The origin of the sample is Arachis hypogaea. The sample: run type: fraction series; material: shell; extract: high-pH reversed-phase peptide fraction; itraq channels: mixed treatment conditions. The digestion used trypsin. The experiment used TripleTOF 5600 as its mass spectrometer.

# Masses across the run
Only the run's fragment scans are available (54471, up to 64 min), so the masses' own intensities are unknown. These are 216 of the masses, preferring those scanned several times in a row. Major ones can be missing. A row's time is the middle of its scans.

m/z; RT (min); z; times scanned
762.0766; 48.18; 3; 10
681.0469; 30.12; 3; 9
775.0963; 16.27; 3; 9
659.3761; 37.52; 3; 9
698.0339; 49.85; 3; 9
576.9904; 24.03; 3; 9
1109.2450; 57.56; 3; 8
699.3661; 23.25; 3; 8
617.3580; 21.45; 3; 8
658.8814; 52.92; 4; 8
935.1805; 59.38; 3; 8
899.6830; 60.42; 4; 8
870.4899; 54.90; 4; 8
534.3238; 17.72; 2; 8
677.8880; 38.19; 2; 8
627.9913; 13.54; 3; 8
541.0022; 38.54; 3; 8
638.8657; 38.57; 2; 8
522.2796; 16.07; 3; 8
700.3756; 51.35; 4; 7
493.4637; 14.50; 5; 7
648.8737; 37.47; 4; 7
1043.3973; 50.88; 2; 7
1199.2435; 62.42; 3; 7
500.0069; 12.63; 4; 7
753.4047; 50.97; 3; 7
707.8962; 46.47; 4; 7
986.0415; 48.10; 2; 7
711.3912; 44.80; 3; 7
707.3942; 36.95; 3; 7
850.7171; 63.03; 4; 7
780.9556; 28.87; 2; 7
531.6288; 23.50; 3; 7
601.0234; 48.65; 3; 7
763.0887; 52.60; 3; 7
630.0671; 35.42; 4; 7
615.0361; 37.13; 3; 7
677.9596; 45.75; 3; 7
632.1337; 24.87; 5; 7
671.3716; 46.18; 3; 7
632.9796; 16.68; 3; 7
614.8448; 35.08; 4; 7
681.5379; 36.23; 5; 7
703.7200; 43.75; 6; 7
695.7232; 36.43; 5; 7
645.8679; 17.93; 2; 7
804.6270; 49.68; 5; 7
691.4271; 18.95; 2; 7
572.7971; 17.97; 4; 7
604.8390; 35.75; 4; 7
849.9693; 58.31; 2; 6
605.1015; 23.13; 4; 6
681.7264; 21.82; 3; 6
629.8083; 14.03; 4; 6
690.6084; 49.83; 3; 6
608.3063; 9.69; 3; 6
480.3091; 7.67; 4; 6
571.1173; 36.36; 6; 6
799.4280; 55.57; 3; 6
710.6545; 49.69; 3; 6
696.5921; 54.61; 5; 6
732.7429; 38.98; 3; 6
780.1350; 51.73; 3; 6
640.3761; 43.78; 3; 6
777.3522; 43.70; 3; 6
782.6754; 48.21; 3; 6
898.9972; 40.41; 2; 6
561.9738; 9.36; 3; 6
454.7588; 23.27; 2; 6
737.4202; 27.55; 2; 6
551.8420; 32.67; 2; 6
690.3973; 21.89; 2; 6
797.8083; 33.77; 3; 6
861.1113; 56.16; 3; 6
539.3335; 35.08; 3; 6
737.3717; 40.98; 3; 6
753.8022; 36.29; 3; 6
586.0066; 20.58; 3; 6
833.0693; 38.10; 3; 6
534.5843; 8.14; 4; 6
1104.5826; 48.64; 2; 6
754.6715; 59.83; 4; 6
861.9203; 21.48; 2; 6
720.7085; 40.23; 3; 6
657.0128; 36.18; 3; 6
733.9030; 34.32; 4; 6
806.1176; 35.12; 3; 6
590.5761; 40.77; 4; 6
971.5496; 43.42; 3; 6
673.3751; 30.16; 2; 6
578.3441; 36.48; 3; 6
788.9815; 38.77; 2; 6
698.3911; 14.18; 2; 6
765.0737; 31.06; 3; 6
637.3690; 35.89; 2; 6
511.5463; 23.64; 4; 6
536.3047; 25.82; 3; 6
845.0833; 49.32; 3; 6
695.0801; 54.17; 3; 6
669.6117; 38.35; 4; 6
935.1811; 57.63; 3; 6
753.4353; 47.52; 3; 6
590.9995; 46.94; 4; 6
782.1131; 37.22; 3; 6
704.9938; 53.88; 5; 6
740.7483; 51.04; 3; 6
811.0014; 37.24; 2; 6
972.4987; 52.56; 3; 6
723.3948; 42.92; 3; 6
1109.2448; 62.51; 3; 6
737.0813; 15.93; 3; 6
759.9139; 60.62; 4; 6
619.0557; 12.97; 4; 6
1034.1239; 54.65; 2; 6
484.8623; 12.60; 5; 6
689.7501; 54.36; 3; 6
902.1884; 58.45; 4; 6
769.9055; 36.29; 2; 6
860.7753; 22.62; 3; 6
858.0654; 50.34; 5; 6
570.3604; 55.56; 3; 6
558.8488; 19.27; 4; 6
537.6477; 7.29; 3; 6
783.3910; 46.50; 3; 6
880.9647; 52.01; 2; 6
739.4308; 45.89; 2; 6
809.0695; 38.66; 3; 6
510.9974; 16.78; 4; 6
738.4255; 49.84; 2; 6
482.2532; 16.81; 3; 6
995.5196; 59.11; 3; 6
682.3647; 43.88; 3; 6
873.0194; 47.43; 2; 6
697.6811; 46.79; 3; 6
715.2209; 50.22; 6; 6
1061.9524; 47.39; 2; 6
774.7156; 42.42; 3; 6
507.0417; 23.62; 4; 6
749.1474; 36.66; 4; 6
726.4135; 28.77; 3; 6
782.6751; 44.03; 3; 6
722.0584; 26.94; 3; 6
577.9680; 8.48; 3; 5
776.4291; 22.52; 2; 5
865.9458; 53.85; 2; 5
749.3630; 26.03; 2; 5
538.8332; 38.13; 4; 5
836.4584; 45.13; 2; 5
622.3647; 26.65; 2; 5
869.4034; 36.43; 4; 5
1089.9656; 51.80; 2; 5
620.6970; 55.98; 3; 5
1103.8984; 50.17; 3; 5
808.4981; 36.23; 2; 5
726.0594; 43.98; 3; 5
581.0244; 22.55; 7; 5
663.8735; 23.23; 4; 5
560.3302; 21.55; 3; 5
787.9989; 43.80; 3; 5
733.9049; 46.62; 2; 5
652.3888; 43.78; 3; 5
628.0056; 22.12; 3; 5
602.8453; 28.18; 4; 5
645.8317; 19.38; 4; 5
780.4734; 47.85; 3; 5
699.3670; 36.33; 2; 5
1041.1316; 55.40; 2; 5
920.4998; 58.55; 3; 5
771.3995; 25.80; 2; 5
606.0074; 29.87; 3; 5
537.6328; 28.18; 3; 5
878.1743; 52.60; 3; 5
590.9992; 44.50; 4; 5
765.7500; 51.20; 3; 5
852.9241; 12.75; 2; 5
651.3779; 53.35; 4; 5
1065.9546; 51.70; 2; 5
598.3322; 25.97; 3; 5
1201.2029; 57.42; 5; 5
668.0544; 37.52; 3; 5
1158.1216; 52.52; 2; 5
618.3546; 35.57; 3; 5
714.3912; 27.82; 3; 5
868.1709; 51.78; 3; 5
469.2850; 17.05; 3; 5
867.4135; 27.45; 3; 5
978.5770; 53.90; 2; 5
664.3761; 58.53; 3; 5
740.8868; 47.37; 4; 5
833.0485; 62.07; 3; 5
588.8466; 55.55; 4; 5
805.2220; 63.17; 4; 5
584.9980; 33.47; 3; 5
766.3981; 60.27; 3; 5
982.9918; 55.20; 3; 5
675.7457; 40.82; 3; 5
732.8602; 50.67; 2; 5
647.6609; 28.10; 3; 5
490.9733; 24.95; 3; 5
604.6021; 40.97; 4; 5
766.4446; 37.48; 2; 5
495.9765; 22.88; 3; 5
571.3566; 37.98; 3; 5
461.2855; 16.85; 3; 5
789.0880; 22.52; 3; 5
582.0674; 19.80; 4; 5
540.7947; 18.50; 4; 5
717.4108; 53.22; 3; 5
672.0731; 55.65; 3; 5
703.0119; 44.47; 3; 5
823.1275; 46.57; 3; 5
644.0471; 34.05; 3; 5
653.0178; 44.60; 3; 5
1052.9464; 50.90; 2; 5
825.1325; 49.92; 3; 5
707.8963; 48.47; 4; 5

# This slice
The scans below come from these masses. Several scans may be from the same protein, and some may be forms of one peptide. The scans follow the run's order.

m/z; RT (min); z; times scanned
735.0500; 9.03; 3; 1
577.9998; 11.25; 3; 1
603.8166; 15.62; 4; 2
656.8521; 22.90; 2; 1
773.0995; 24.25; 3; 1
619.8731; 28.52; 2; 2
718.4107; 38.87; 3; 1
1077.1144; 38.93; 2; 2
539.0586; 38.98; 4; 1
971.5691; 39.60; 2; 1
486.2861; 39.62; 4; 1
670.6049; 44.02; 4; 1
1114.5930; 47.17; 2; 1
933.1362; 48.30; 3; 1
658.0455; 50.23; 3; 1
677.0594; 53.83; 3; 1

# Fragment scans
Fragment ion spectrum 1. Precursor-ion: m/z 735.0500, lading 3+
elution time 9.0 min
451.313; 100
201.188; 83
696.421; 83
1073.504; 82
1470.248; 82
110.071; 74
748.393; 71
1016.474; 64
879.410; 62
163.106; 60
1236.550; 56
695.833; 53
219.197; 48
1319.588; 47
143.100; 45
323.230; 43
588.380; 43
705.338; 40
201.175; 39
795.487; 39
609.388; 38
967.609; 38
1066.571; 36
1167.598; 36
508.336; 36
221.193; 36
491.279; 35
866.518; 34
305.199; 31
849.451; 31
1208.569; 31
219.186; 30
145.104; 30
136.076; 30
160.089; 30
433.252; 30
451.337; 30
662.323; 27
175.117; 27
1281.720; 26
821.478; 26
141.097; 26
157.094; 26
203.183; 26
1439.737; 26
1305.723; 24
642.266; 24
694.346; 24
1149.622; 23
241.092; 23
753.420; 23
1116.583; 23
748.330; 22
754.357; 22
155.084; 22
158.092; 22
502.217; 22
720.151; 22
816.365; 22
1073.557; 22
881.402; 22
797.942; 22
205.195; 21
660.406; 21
Putative peptide: [iTRAQ8plex]-GEQEMHGYTAVSTGK[iTRAQ8plex] 99%
From: BI1-like protein (Ahy_B01g055815, A0A445AX66)
Peak labels: imm. H (110.071); imm. Y (136.076); y3 2+ (305.199); y1 (451.313); b2 (491.279); y2 (508.336); y3 (609.388); b10-H2O 2+ (695.833); y4 (696.421); b11 2+ (754.357); y5 (795.487); y6 (866.518); b5 (879.410); b6 (1016.474); b7 (1073.504); a8 (1208.569); b8 (1236.550); b9-H2O (1319.588)

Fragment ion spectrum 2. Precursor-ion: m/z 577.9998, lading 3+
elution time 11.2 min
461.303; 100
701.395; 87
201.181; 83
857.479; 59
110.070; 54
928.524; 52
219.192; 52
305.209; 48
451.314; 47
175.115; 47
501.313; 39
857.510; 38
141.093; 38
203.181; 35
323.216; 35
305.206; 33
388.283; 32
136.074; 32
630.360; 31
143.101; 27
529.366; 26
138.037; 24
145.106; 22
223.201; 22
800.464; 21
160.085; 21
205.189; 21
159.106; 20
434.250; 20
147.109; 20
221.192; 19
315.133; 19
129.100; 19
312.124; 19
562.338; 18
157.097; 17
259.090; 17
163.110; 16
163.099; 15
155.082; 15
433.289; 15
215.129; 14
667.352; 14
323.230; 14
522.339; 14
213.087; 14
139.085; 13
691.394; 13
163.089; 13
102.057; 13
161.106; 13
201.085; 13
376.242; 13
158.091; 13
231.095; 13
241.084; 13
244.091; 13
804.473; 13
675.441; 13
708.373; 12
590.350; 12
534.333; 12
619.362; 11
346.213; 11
Putative peptide: LK[iTRAQ8plex]EEAGVAENVIR 99%
From: Peroxisomal and mitochondrial division factor (Ahy_A07g031388, A0A445C3P1)
Peak labels: y1-NH3 (158.091); int(AEN) (315.133); y4 (501.313); b2-NH3 (529.366); y5 (630.360); b3 (675.441); int(K[iTRAQ8plex]EE) (691.394); y6 (701.395); y7 (800.464); b4 (804.473); y8 (857.479); b5-H2O (857.510); y9 (928.524)

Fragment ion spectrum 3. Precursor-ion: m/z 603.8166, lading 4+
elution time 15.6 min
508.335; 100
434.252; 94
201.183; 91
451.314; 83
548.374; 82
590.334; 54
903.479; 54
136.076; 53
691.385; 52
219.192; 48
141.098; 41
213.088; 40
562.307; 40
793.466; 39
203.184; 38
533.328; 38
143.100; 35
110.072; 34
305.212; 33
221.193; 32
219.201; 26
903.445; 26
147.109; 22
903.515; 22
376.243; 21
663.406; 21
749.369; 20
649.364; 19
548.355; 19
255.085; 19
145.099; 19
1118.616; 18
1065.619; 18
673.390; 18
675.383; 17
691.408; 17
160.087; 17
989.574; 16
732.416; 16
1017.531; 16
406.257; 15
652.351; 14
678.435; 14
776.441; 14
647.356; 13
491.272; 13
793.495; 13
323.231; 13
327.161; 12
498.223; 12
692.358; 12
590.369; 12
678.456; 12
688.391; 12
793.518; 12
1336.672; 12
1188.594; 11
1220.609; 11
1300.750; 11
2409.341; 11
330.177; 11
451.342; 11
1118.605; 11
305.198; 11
Putative peptide: [iTRAQ8plex]-EQLGSSEDSVSPAAAMPK[iTRAQ8plex] 90%
From: Magnesium-protoporphyrin IX methyltransferase C-terminal domain-containing protein (Ahy_A03g012370, A0A445DTE2)
Peak labels: tag ion (305.212); a1 (406.257); b1 (434.252); y1 (451.314); y2 (548.374); b2 (562.307); b4 (732.416); y7 (989.574); b7-H2O (1017.531); b10 (1336.672)

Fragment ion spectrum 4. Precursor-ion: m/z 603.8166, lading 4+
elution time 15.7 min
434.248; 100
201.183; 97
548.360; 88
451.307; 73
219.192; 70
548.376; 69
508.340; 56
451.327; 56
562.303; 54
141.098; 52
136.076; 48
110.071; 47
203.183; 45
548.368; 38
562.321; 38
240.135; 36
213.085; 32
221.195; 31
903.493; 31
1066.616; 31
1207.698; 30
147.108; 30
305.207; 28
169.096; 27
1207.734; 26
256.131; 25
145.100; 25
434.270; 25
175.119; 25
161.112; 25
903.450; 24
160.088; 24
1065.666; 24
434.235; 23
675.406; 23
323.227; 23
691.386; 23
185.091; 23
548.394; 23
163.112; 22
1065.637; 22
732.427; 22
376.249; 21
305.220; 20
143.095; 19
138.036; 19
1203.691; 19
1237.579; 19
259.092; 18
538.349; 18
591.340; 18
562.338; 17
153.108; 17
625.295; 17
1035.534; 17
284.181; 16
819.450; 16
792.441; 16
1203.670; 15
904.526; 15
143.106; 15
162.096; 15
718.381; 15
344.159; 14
The same precursor as scan 3 and at about the same time. The peaks in common include scan 3's b1, b2, b4 and y2.
Putative peptide: [iTRAQ8plex]-EQLGSSEDSVSPAAAMPK[iTRAQ8plex] 99%
From: Magnesium-protoporphyrin IX methyltransferase C-terminal domain-containing protein (Ahy_A03g012370, A0A445DTE2)
Peak labels: b1 (434.248); y1 (451.327); y2 (548.368); b2 (562.321); b3 (675.406); b4 (732.427); b5 (819.450); b7 (1035.534); b9 (1237.579)

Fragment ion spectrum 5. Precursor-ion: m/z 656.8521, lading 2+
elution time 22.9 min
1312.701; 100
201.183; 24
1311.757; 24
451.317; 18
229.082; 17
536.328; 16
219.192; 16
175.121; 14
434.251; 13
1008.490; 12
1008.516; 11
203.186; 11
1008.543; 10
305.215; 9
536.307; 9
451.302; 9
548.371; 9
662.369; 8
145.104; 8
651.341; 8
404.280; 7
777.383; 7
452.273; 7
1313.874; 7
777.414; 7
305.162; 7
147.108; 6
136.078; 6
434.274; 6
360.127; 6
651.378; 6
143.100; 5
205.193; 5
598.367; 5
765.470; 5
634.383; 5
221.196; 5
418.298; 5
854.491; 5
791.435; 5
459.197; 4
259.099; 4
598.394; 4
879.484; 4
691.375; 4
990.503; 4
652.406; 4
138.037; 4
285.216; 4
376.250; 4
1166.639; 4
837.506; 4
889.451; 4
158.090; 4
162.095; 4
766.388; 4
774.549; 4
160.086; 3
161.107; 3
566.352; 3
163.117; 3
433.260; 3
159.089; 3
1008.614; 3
Putative peptide: [iTRAQ8plex]-EIDDLTFR 99%
From: WEB family protein (Ahy_A05g024893, A0A445D6Z3)
Peak labels: y1-NH3 (158.090); y1 (175.121); y2-NH3 (305.162); tag ion (305.215); b1 (434.251); y4 (536.328); a3 (634.383); y5 (651.341); b3 (662.369); y6 (766.388); b4 (777.383)

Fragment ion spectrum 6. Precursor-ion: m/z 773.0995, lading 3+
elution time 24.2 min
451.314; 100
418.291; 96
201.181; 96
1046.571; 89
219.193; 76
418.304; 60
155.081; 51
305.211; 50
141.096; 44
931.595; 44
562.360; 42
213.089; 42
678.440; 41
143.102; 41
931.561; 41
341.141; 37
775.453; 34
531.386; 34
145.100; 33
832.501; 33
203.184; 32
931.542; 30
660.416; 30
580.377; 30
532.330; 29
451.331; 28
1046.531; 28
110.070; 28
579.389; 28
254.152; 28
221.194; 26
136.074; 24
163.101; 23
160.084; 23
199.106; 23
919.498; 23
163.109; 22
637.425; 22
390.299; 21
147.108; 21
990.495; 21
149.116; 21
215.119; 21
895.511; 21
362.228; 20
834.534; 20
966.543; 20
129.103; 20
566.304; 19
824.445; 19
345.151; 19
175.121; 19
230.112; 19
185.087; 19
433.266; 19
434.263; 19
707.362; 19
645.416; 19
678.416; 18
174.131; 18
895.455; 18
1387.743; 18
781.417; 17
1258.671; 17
Putative peptide: [iTRAQ8plex]-ILEDGVDPDQPGVVQK[iTRAQ8plex] 99%
From: DM2 domain-containing protein (Ahy_A10g047191, A0A444X9N7)
Peak labels: int(PGV) (254.152); tag ion (305.211); a1 (390.299); b1 (418.291); y1 (451.314); b2 (531.386); y2-NH3 (562.360); b3 (660.416); y3 (678.440); b4 (775.453); y5 (834.534); b6 (931.542); y6 (931.595); b7 (1046.571); b9 (1258.671)

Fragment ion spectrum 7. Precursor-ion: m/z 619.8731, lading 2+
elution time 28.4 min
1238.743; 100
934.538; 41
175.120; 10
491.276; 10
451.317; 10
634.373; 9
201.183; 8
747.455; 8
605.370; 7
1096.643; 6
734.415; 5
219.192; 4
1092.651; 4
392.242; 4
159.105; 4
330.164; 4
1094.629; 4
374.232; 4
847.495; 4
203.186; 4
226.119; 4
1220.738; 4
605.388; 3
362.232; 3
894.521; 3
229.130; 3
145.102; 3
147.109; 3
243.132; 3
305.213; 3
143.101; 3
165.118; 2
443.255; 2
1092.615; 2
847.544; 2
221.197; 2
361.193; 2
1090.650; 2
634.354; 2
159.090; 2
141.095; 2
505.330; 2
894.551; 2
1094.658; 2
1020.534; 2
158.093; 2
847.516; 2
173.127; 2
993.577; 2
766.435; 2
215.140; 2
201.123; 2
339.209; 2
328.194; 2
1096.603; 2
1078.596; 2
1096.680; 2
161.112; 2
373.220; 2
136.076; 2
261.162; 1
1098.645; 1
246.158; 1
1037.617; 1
Putative peptide: [iTRAQ8plex]-SLELFVAR 99%
From: Peroxisomal and mitochondrial division factor (Ahy_A07g031388, A0A445C3P1)
Peak labels: y1-NH3 (158.093); y1 (175.120); y2-NH3 (229.130); y2 (246.158); tag ion (305.213); y3-NH3 (328.194); b1 (392.242); b2 (505.330); y5 (605.370); b3 (634.373); y6 (734.415); b4 (747.455); y7 (847.495); b5 (894.521); b6 (993.577); precursor (1238.743)

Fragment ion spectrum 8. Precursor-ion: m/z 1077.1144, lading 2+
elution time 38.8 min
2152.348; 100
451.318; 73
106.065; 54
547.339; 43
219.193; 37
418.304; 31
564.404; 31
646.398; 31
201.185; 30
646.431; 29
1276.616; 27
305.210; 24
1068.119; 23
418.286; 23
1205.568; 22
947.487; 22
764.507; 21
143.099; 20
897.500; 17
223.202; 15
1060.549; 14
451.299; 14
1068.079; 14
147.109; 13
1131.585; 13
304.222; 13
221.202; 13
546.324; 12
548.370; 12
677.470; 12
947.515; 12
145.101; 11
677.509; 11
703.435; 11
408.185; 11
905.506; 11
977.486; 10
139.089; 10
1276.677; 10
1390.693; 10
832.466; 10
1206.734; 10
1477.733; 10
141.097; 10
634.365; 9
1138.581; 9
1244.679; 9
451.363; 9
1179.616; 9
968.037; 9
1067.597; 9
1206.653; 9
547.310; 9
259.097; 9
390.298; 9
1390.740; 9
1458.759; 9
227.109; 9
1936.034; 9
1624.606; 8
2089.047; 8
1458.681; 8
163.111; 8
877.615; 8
Putative peptide: [iTRAQ8plex]-LEVGEDEEALSILK[iTRAQ8plex] 99%
From: Uncharacterized protein (Ahy_B03g061991, A0A444ZT03)
Peak labels: tag ion (305.210); a1 (390.298); b1 (418.304); y1 (451.318); b2 (547.339); y2 (564.404); b3 (646.398); b4 (703.435); y4 (764.507); b5 (832.466); y5 (877.615); b6 (947.487); precursor-H2O 2+ (1068.119); b8 (1205.568); y8 (1206.734); b9 (1276.616)

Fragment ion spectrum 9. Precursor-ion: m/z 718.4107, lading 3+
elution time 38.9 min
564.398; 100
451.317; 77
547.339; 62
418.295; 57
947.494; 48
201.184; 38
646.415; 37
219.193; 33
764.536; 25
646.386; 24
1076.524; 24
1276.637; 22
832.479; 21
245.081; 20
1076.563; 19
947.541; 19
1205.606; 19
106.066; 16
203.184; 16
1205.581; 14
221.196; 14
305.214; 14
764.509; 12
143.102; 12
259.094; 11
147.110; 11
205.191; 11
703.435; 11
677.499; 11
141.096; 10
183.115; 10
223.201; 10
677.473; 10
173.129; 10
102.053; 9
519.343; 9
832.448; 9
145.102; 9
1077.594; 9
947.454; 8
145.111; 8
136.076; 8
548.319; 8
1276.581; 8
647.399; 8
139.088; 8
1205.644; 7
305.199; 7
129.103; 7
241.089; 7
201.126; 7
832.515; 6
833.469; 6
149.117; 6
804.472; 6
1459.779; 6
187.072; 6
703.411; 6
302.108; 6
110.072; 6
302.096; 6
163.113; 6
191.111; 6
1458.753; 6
The same neutral mass as scan 8, in a different charge state and at about the same time. Shared peaks include that scan's b4, b5, b6, b8, b9, y1, y2 and y4.
Putative peptide: [iTRAQ8plex]-LEVGEDEEALSILK[iTRAQ8plex] 99%
From: Uncharacterized protein (Ahy_B03g061991, A0A444ZT03)
Peak labels: imm. E (102.053); int(GE) (187.072); int(EE) (259.094); int(GED) (302.096); tag ion (305.214); b1 (418.295); y1 (451.317); a2 (519.343); b2 (547.339); y2 (564.398); b3 (646.415); y3 (677.499); b4 (703.435); y4 (764.509); a5 (804.472); b5 (832.479); b6 (947.494); b7 (1076.524); b8 (1205.581); b9 (1276.637); b11-H2O (1458.753)

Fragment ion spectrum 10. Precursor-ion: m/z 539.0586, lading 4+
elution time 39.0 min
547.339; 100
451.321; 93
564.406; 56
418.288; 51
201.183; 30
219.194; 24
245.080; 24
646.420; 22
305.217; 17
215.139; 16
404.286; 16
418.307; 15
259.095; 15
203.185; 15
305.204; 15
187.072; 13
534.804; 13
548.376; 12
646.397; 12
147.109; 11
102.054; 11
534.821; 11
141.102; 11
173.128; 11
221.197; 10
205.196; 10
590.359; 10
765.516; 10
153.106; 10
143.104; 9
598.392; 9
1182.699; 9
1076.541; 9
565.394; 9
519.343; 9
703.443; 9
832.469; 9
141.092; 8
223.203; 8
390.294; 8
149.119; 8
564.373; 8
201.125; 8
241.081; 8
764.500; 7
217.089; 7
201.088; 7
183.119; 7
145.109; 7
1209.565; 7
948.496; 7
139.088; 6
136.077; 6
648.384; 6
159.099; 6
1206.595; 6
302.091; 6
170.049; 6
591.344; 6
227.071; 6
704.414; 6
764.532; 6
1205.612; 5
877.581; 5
The same neutral mass as scan 9, at another charge and at about the same time. The peaks in common include scan 9's b2, b4, b5, b7, y1 and y2.
Putative peptide: [iTRAQ8plex]-LEVGEDEEALSILK[iTRAQ8plex] 99%
From: Uncharacterized protein (Ahy_B03g061991, A0A444ZT03)
Peak labels: imm. E (102.054); a1 (390.294); y1 (451.321); a2 (519.343); precursor-NH3 4+ (534.804); b2 (547.339); y2 (564.406); b3 (646.397); b4 (703.443); y4 (764.532); b5 (832.469); b7 (1076.541)

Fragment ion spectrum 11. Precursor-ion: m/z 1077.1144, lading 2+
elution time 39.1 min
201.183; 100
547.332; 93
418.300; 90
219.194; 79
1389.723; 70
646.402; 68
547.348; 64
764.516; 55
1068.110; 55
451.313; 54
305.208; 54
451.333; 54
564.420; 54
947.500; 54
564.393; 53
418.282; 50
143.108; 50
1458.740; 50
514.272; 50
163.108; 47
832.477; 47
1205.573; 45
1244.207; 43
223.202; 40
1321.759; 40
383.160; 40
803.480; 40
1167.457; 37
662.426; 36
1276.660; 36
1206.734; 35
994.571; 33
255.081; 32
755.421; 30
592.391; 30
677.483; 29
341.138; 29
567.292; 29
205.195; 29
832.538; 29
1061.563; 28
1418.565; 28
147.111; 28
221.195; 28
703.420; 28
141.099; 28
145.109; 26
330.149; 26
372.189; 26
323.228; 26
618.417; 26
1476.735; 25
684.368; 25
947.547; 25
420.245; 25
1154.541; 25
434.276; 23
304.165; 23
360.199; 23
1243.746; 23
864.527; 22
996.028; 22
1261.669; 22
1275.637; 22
Same precursor as scan 8 and at about the same time. Shared peaks include scan 8's b4, b5, b6, b8, y1, y2, y4 and y8.
Putative peptide: [iTRAQ8plex]-LEVGEDEEALSILK[iTRAQ8plex] 99%
From: Uncharacterized protein (Ahy_B03g061991, A0A444ZT03)
Peak labels: b1 (418.300); y1 (451.313); b2 (547.332); y2 (564.393); a3 (618.417); b3 (646.402); y3 (677.483); b4 (703.420); y4 (764.516); b5 (832.477); b6 (947.500); precursor-H2O 2+ (1068.110); b8 (1205.573); y8 (1206.734); y9 (1321.759); b10 (1389.723); b11-H2O (1458.740); b11 (1476.735)

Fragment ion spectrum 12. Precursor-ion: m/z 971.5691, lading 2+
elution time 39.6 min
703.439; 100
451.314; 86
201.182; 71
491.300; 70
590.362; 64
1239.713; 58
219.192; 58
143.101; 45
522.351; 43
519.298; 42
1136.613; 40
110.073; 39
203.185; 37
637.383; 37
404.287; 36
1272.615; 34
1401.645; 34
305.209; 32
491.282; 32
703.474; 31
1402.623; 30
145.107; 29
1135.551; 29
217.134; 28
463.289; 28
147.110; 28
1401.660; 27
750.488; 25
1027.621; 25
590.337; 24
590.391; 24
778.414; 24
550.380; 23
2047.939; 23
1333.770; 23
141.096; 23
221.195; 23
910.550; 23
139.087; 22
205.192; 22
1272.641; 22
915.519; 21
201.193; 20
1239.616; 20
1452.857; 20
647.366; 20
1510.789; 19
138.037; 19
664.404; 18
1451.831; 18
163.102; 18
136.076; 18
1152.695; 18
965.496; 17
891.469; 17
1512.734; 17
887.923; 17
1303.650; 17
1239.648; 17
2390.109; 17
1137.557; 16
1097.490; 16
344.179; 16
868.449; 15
Putative peptide: [iTRAQ8plex]-WVLPDSYLNVK[iTRAQ8plex] 99%
From: MORF/ORRM1/DAG-like MORF domain-containing protein (Ahy_B04g069117, A0A444ZBR6)
Peak labels: imm. Y (136.076); tag ion (305.209); y1 (451.314); a1 (463.289); b1 (491.300); y2 (550.380); b2 (590.362); b3 (703.439); b5 (915.519); y6 (1027.621); y8 (1239.713); y10 (1451.831)

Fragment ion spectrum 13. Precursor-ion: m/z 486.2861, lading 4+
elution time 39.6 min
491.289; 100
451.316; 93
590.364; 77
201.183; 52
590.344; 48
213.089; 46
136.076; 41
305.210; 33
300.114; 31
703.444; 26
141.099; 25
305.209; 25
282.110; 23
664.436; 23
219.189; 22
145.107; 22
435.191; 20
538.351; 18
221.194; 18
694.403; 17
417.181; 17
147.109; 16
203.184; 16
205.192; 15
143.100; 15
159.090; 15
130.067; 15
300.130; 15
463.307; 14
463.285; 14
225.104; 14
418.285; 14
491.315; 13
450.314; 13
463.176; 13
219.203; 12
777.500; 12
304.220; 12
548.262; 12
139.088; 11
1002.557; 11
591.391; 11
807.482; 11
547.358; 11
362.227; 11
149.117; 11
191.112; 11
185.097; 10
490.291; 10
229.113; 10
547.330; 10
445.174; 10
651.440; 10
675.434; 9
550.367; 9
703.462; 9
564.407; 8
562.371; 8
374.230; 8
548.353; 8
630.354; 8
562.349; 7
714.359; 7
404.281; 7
The same neutral mass as scan 12, in a different charge state and at about the same time. Recurring here: scan 12's b1, b2, b3 and y1.
Putative peptide: [iTRAQ8plex]-WVLPDSYLNVK[iTRAQ8plex] 99%
From: MORF/ORRM1/DAG-like MORF domain-containing protein (Ahy_B04g069117, A0A444ZBR6)
Peak labels: imm. Y (136.076); imm. W (159.090); tag ion (305.210); y1 (451.316); b1 (491.289); a2 (562.371); b2 (590.364); y3 (664.436); b3 (703.444); y4 (777.500); b6 (1002.557)

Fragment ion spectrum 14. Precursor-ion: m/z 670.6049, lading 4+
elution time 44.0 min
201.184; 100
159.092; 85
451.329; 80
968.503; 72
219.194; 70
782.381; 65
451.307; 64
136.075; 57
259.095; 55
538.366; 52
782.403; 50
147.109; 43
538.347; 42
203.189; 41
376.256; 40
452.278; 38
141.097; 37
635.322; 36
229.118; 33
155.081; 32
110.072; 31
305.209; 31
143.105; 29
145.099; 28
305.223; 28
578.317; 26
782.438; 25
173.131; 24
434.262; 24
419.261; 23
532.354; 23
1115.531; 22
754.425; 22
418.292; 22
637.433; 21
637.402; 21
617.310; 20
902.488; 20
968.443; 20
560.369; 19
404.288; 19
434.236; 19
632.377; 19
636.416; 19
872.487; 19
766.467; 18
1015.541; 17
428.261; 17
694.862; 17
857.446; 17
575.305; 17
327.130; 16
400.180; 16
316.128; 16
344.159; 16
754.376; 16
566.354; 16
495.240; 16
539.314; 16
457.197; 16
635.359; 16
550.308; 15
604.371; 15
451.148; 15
Putative peptide: unidentified

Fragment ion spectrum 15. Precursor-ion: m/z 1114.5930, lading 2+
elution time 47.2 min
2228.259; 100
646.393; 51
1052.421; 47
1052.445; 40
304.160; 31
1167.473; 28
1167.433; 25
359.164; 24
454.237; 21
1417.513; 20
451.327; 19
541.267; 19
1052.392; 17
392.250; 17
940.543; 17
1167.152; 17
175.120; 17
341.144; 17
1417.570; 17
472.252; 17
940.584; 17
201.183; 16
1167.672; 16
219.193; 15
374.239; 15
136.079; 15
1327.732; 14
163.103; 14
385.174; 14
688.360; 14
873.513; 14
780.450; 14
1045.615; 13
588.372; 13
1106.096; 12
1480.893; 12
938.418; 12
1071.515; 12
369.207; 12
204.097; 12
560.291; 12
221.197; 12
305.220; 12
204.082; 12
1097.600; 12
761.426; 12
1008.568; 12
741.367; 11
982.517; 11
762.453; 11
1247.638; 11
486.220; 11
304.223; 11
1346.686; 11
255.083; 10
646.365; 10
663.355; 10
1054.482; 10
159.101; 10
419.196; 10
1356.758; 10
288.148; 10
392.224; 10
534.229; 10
Putative peptide: [iTRAQ8plex]-SPVYAQFGEALN[Deamidated]GLSTIR 80%
From: ABC-type xenobiotic transporter (Ahy_A10g051313, A0A445BCC1), if the peptide is right
Peak labels: imm. Y (136.079); y1 (175.120); b1 (392.250); b3 (588.372); y6 (646.393); y7 (761.426); b7 (1097.600); precursor-NH3 2+ (1106.096)

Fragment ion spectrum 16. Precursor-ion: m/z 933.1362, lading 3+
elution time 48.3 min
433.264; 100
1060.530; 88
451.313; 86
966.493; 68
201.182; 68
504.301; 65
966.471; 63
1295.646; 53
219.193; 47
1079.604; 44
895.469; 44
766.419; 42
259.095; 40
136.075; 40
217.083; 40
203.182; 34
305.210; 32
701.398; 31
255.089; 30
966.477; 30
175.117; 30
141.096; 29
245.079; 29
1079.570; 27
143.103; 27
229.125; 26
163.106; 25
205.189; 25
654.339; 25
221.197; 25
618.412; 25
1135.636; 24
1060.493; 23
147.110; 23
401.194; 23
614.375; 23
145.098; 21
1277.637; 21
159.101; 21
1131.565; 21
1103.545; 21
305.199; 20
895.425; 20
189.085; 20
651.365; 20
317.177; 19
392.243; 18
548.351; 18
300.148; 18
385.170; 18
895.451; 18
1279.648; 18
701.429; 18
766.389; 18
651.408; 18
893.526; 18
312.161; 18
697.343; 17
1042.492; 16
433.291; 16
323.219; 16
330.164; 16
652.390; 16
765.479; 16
Putative peptide: [iTRAQ8plex]-QAFDEAISELDTLN[Deamidated]EDSYK[iTRAQ8plex] 80%; [iTRAQ8plex]-QAFDEAISELDTLNEDSYK[iTRAQ8plex] via the M+1 peak 15%
Either deamidation, or the instrument picked a heavier isotope.
From: 14-3-3 domain-containing protein (Ahy_A08g039906, A0A445ACY5)
Peak labels (top candidate): imm. Y (136.075); tag ion (305.210); int(ISE) (330.164); b1 (433.264); y1 (451.313); b2 (504.301); y2 (614.375); b3 (651.365); y3 (701.398); b4 (766.389); b5 (895.451); b6 (966.477); y6-H2O (1042.492); y6 (1060.493); b7 (1079.570); b9-H2O (1277.637); b9 (1295.646)

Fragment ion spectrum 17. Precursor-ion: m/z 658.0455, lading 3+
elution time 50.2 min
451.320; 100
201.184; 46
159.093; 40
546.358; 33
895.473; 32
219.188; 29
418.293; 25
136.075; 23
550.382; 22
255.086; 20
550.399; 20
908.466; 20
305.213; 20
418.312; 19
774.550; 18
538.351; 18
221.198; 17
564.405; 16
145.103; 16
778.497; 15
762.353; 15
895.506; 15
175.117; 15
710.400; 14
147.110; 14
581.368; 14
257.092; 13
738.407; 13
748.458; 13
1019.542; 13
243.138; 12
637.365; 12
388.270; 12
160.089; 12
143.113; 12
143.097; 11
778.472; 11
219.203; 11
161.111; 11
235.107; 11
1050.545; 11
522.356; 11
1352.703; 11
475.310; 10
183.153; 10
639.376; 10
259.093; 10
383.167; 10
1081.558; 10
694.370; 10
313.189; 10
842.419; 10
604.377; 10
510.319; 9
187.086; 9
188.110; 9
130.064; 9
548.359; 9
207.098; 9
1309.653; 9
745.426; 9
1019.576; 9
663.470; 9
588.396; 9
Putative peptide: [iTRAQ8plex]-LYEANWLDLVK[iTRAQ8plex] 99%
From: DNA 3'-5' helicase (Ahy_B01g055802, A0A445AX75)
Peak labels: imm. Y (136.075); imm. W (159.093); tag ion (305.213); b1 (418.293); y1 (451.320); y2 (550.382); b2 (581.368); y3 (663.470); b3 (710.400); y4 (778.497); b5 (895.473); b6 (1081.558); b8 (1309.653)

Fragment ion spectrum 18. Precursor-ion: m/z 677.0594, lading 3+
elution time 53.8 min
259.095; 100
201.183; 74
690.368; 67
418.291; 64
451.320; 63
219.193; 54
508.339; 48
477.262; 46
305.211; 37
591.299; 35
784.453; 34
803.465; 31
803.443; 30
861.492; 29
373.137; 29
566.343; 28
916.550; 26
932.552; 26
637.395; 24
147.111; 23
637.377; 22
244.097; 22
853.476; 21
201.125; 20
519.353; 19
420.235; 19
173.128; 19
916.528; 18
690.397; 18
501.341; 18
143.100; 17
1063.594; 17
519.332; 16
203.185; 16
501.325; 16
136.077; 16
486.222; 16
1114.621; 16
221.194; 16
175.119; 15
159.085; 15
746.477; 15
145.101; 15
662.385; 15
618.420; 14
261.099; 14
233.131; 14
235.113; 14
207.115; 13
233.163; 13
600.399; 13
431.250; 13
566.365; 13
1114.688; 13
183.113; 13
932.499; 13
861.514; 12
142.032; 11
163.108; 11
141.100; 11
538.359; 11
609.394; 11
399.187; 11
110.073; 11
Putative peptide: [iTRAQ8plex]-ITVQDAISLFEGK[iTRAQ8plex] 99%
From: COP1-interacting protein (Ahy_B10g104053, A0A444X4M2)
Peak labels: tag ion (305.211); b1 (418.291); y1 (451.320); b2-H2O (501.341); y2 (508.339); b2 (519.353); b3-H2O (600.399); b3 (618.420); y3 (637.377); b4 (746.477); y4 (784.453); b5 (861.492); b6 (932.552); b8-H2O (1114.621)

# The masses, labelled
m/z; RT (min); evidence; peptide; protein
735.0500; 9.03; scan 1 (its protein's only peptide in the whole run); [iTRAQ8plex]-GEQEMHGYTAVSTGK[iTRAQ8plex]; BI1-like protein (A0A445AX66) (rests on one peptide)
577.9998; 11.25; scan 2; LK[iTRAQ8plex]EEAGVAENVIR; Peroxisomal and mitochondrial division factor (A0A445C3P1)
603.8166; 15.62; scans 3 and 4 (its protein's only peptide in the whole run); [iTRAQ8plex]-EQLGSSEDSVSPAAAMPK[iTRAQ8plex]; Magnesium-protoporphyrin IX methyltransferase C-terminal domain-containing protein (A0A445DTE2) (rests on one peptide)
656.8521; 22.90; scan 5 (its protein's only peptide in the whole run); [iTRAQ8plex]-EIDDLTFR; WEB family protein (A0A445D6Z3) (rests on one peptide)
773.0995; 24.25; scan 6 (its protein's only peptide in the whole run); [iTRAQ8plex]-ILEDGVDPDQPGVVQK[iTRAQ8plex]; DM2 domain-containing protein (A0A444X9N7) (rests on one peptide)
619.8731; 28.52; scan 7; [iTRAQ8plex]-SLELFVAR; Peroxisomal and mitochondrial division factor (A0A445C3P1)
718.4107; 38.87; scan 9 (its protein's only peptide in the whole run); [iTRAQ8plex]-LEVGEDEEALSILK[iTRAQ8plex]; Uncharacterized protein (A0A444ZT03) (rests on one peptide)
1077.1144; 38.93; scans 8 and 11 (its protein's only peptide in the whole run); [iTRAQ8plex]-LEVGEDEEALSILK[iTRAQ8plex]; Uncharacterized protein (A0A444ZT03) (rests on one peptide)
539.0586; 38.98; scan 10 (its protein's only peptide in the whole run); [iTRAQ8plex]-LEVGEDEEALSILK[iTRAQ8plex]; Uncharacterized protein (A0A444ZT03) (rests on one peptide)
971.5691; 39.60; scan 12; [iTRAQ8plex]-WVLPDSYLNVK[iTRAQ8plex]; MORF/ORRM1/DAG-like MORF domain-containing protein (A0A444ZBR6)
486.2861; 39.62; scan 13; [iTRAQ8plex]-WVLPDSYLNVK[iTRAQ8plex]; MORF/ORRM1/DAG-like MORF domain-containing protein (A0A444ZBR6)
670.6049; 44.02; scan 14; no label; -
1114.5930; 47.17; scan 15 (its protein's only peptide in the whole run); [iTRAQ8plex]-SPVYAQFGEALN[Deamidated]GLSTIR (uncertain); ABC-type xenobiotic transporter (A0A445BCC1), if the peptide is right (rests on one peptide)
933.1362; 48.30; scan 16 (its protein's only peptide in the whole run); [iTRAQ8plex]-QAFDEAISELDTLN[Deamidated]EDSYK[iTRAQ8plex] (uncertain); 14-3-3 domain-containing protein (A0A445ACY5) (rests on one peptide)
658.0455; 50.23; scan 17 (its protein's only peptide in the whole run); [iTRAQ8plex]-LYEANWLDLVK[iTRAQ8plex]; DNA 3'-5' helicase (A0A445AX75) (rests on one peptide)
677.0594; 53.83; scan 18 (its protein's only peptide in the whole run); [iTRAQ8plex]-ITVQDAISLFEGK[iTRAQ8plex]; COP1-interacting protein (A0A444X4M2) (rests on one peptide)

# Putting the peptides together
- Scans 2 and 7: 2 peptides of Peroxisomal and mitochondrial division factor (Ahy_A07g031388, A0A445C3P1). These scans cover residues 221-241 of its 298 residues.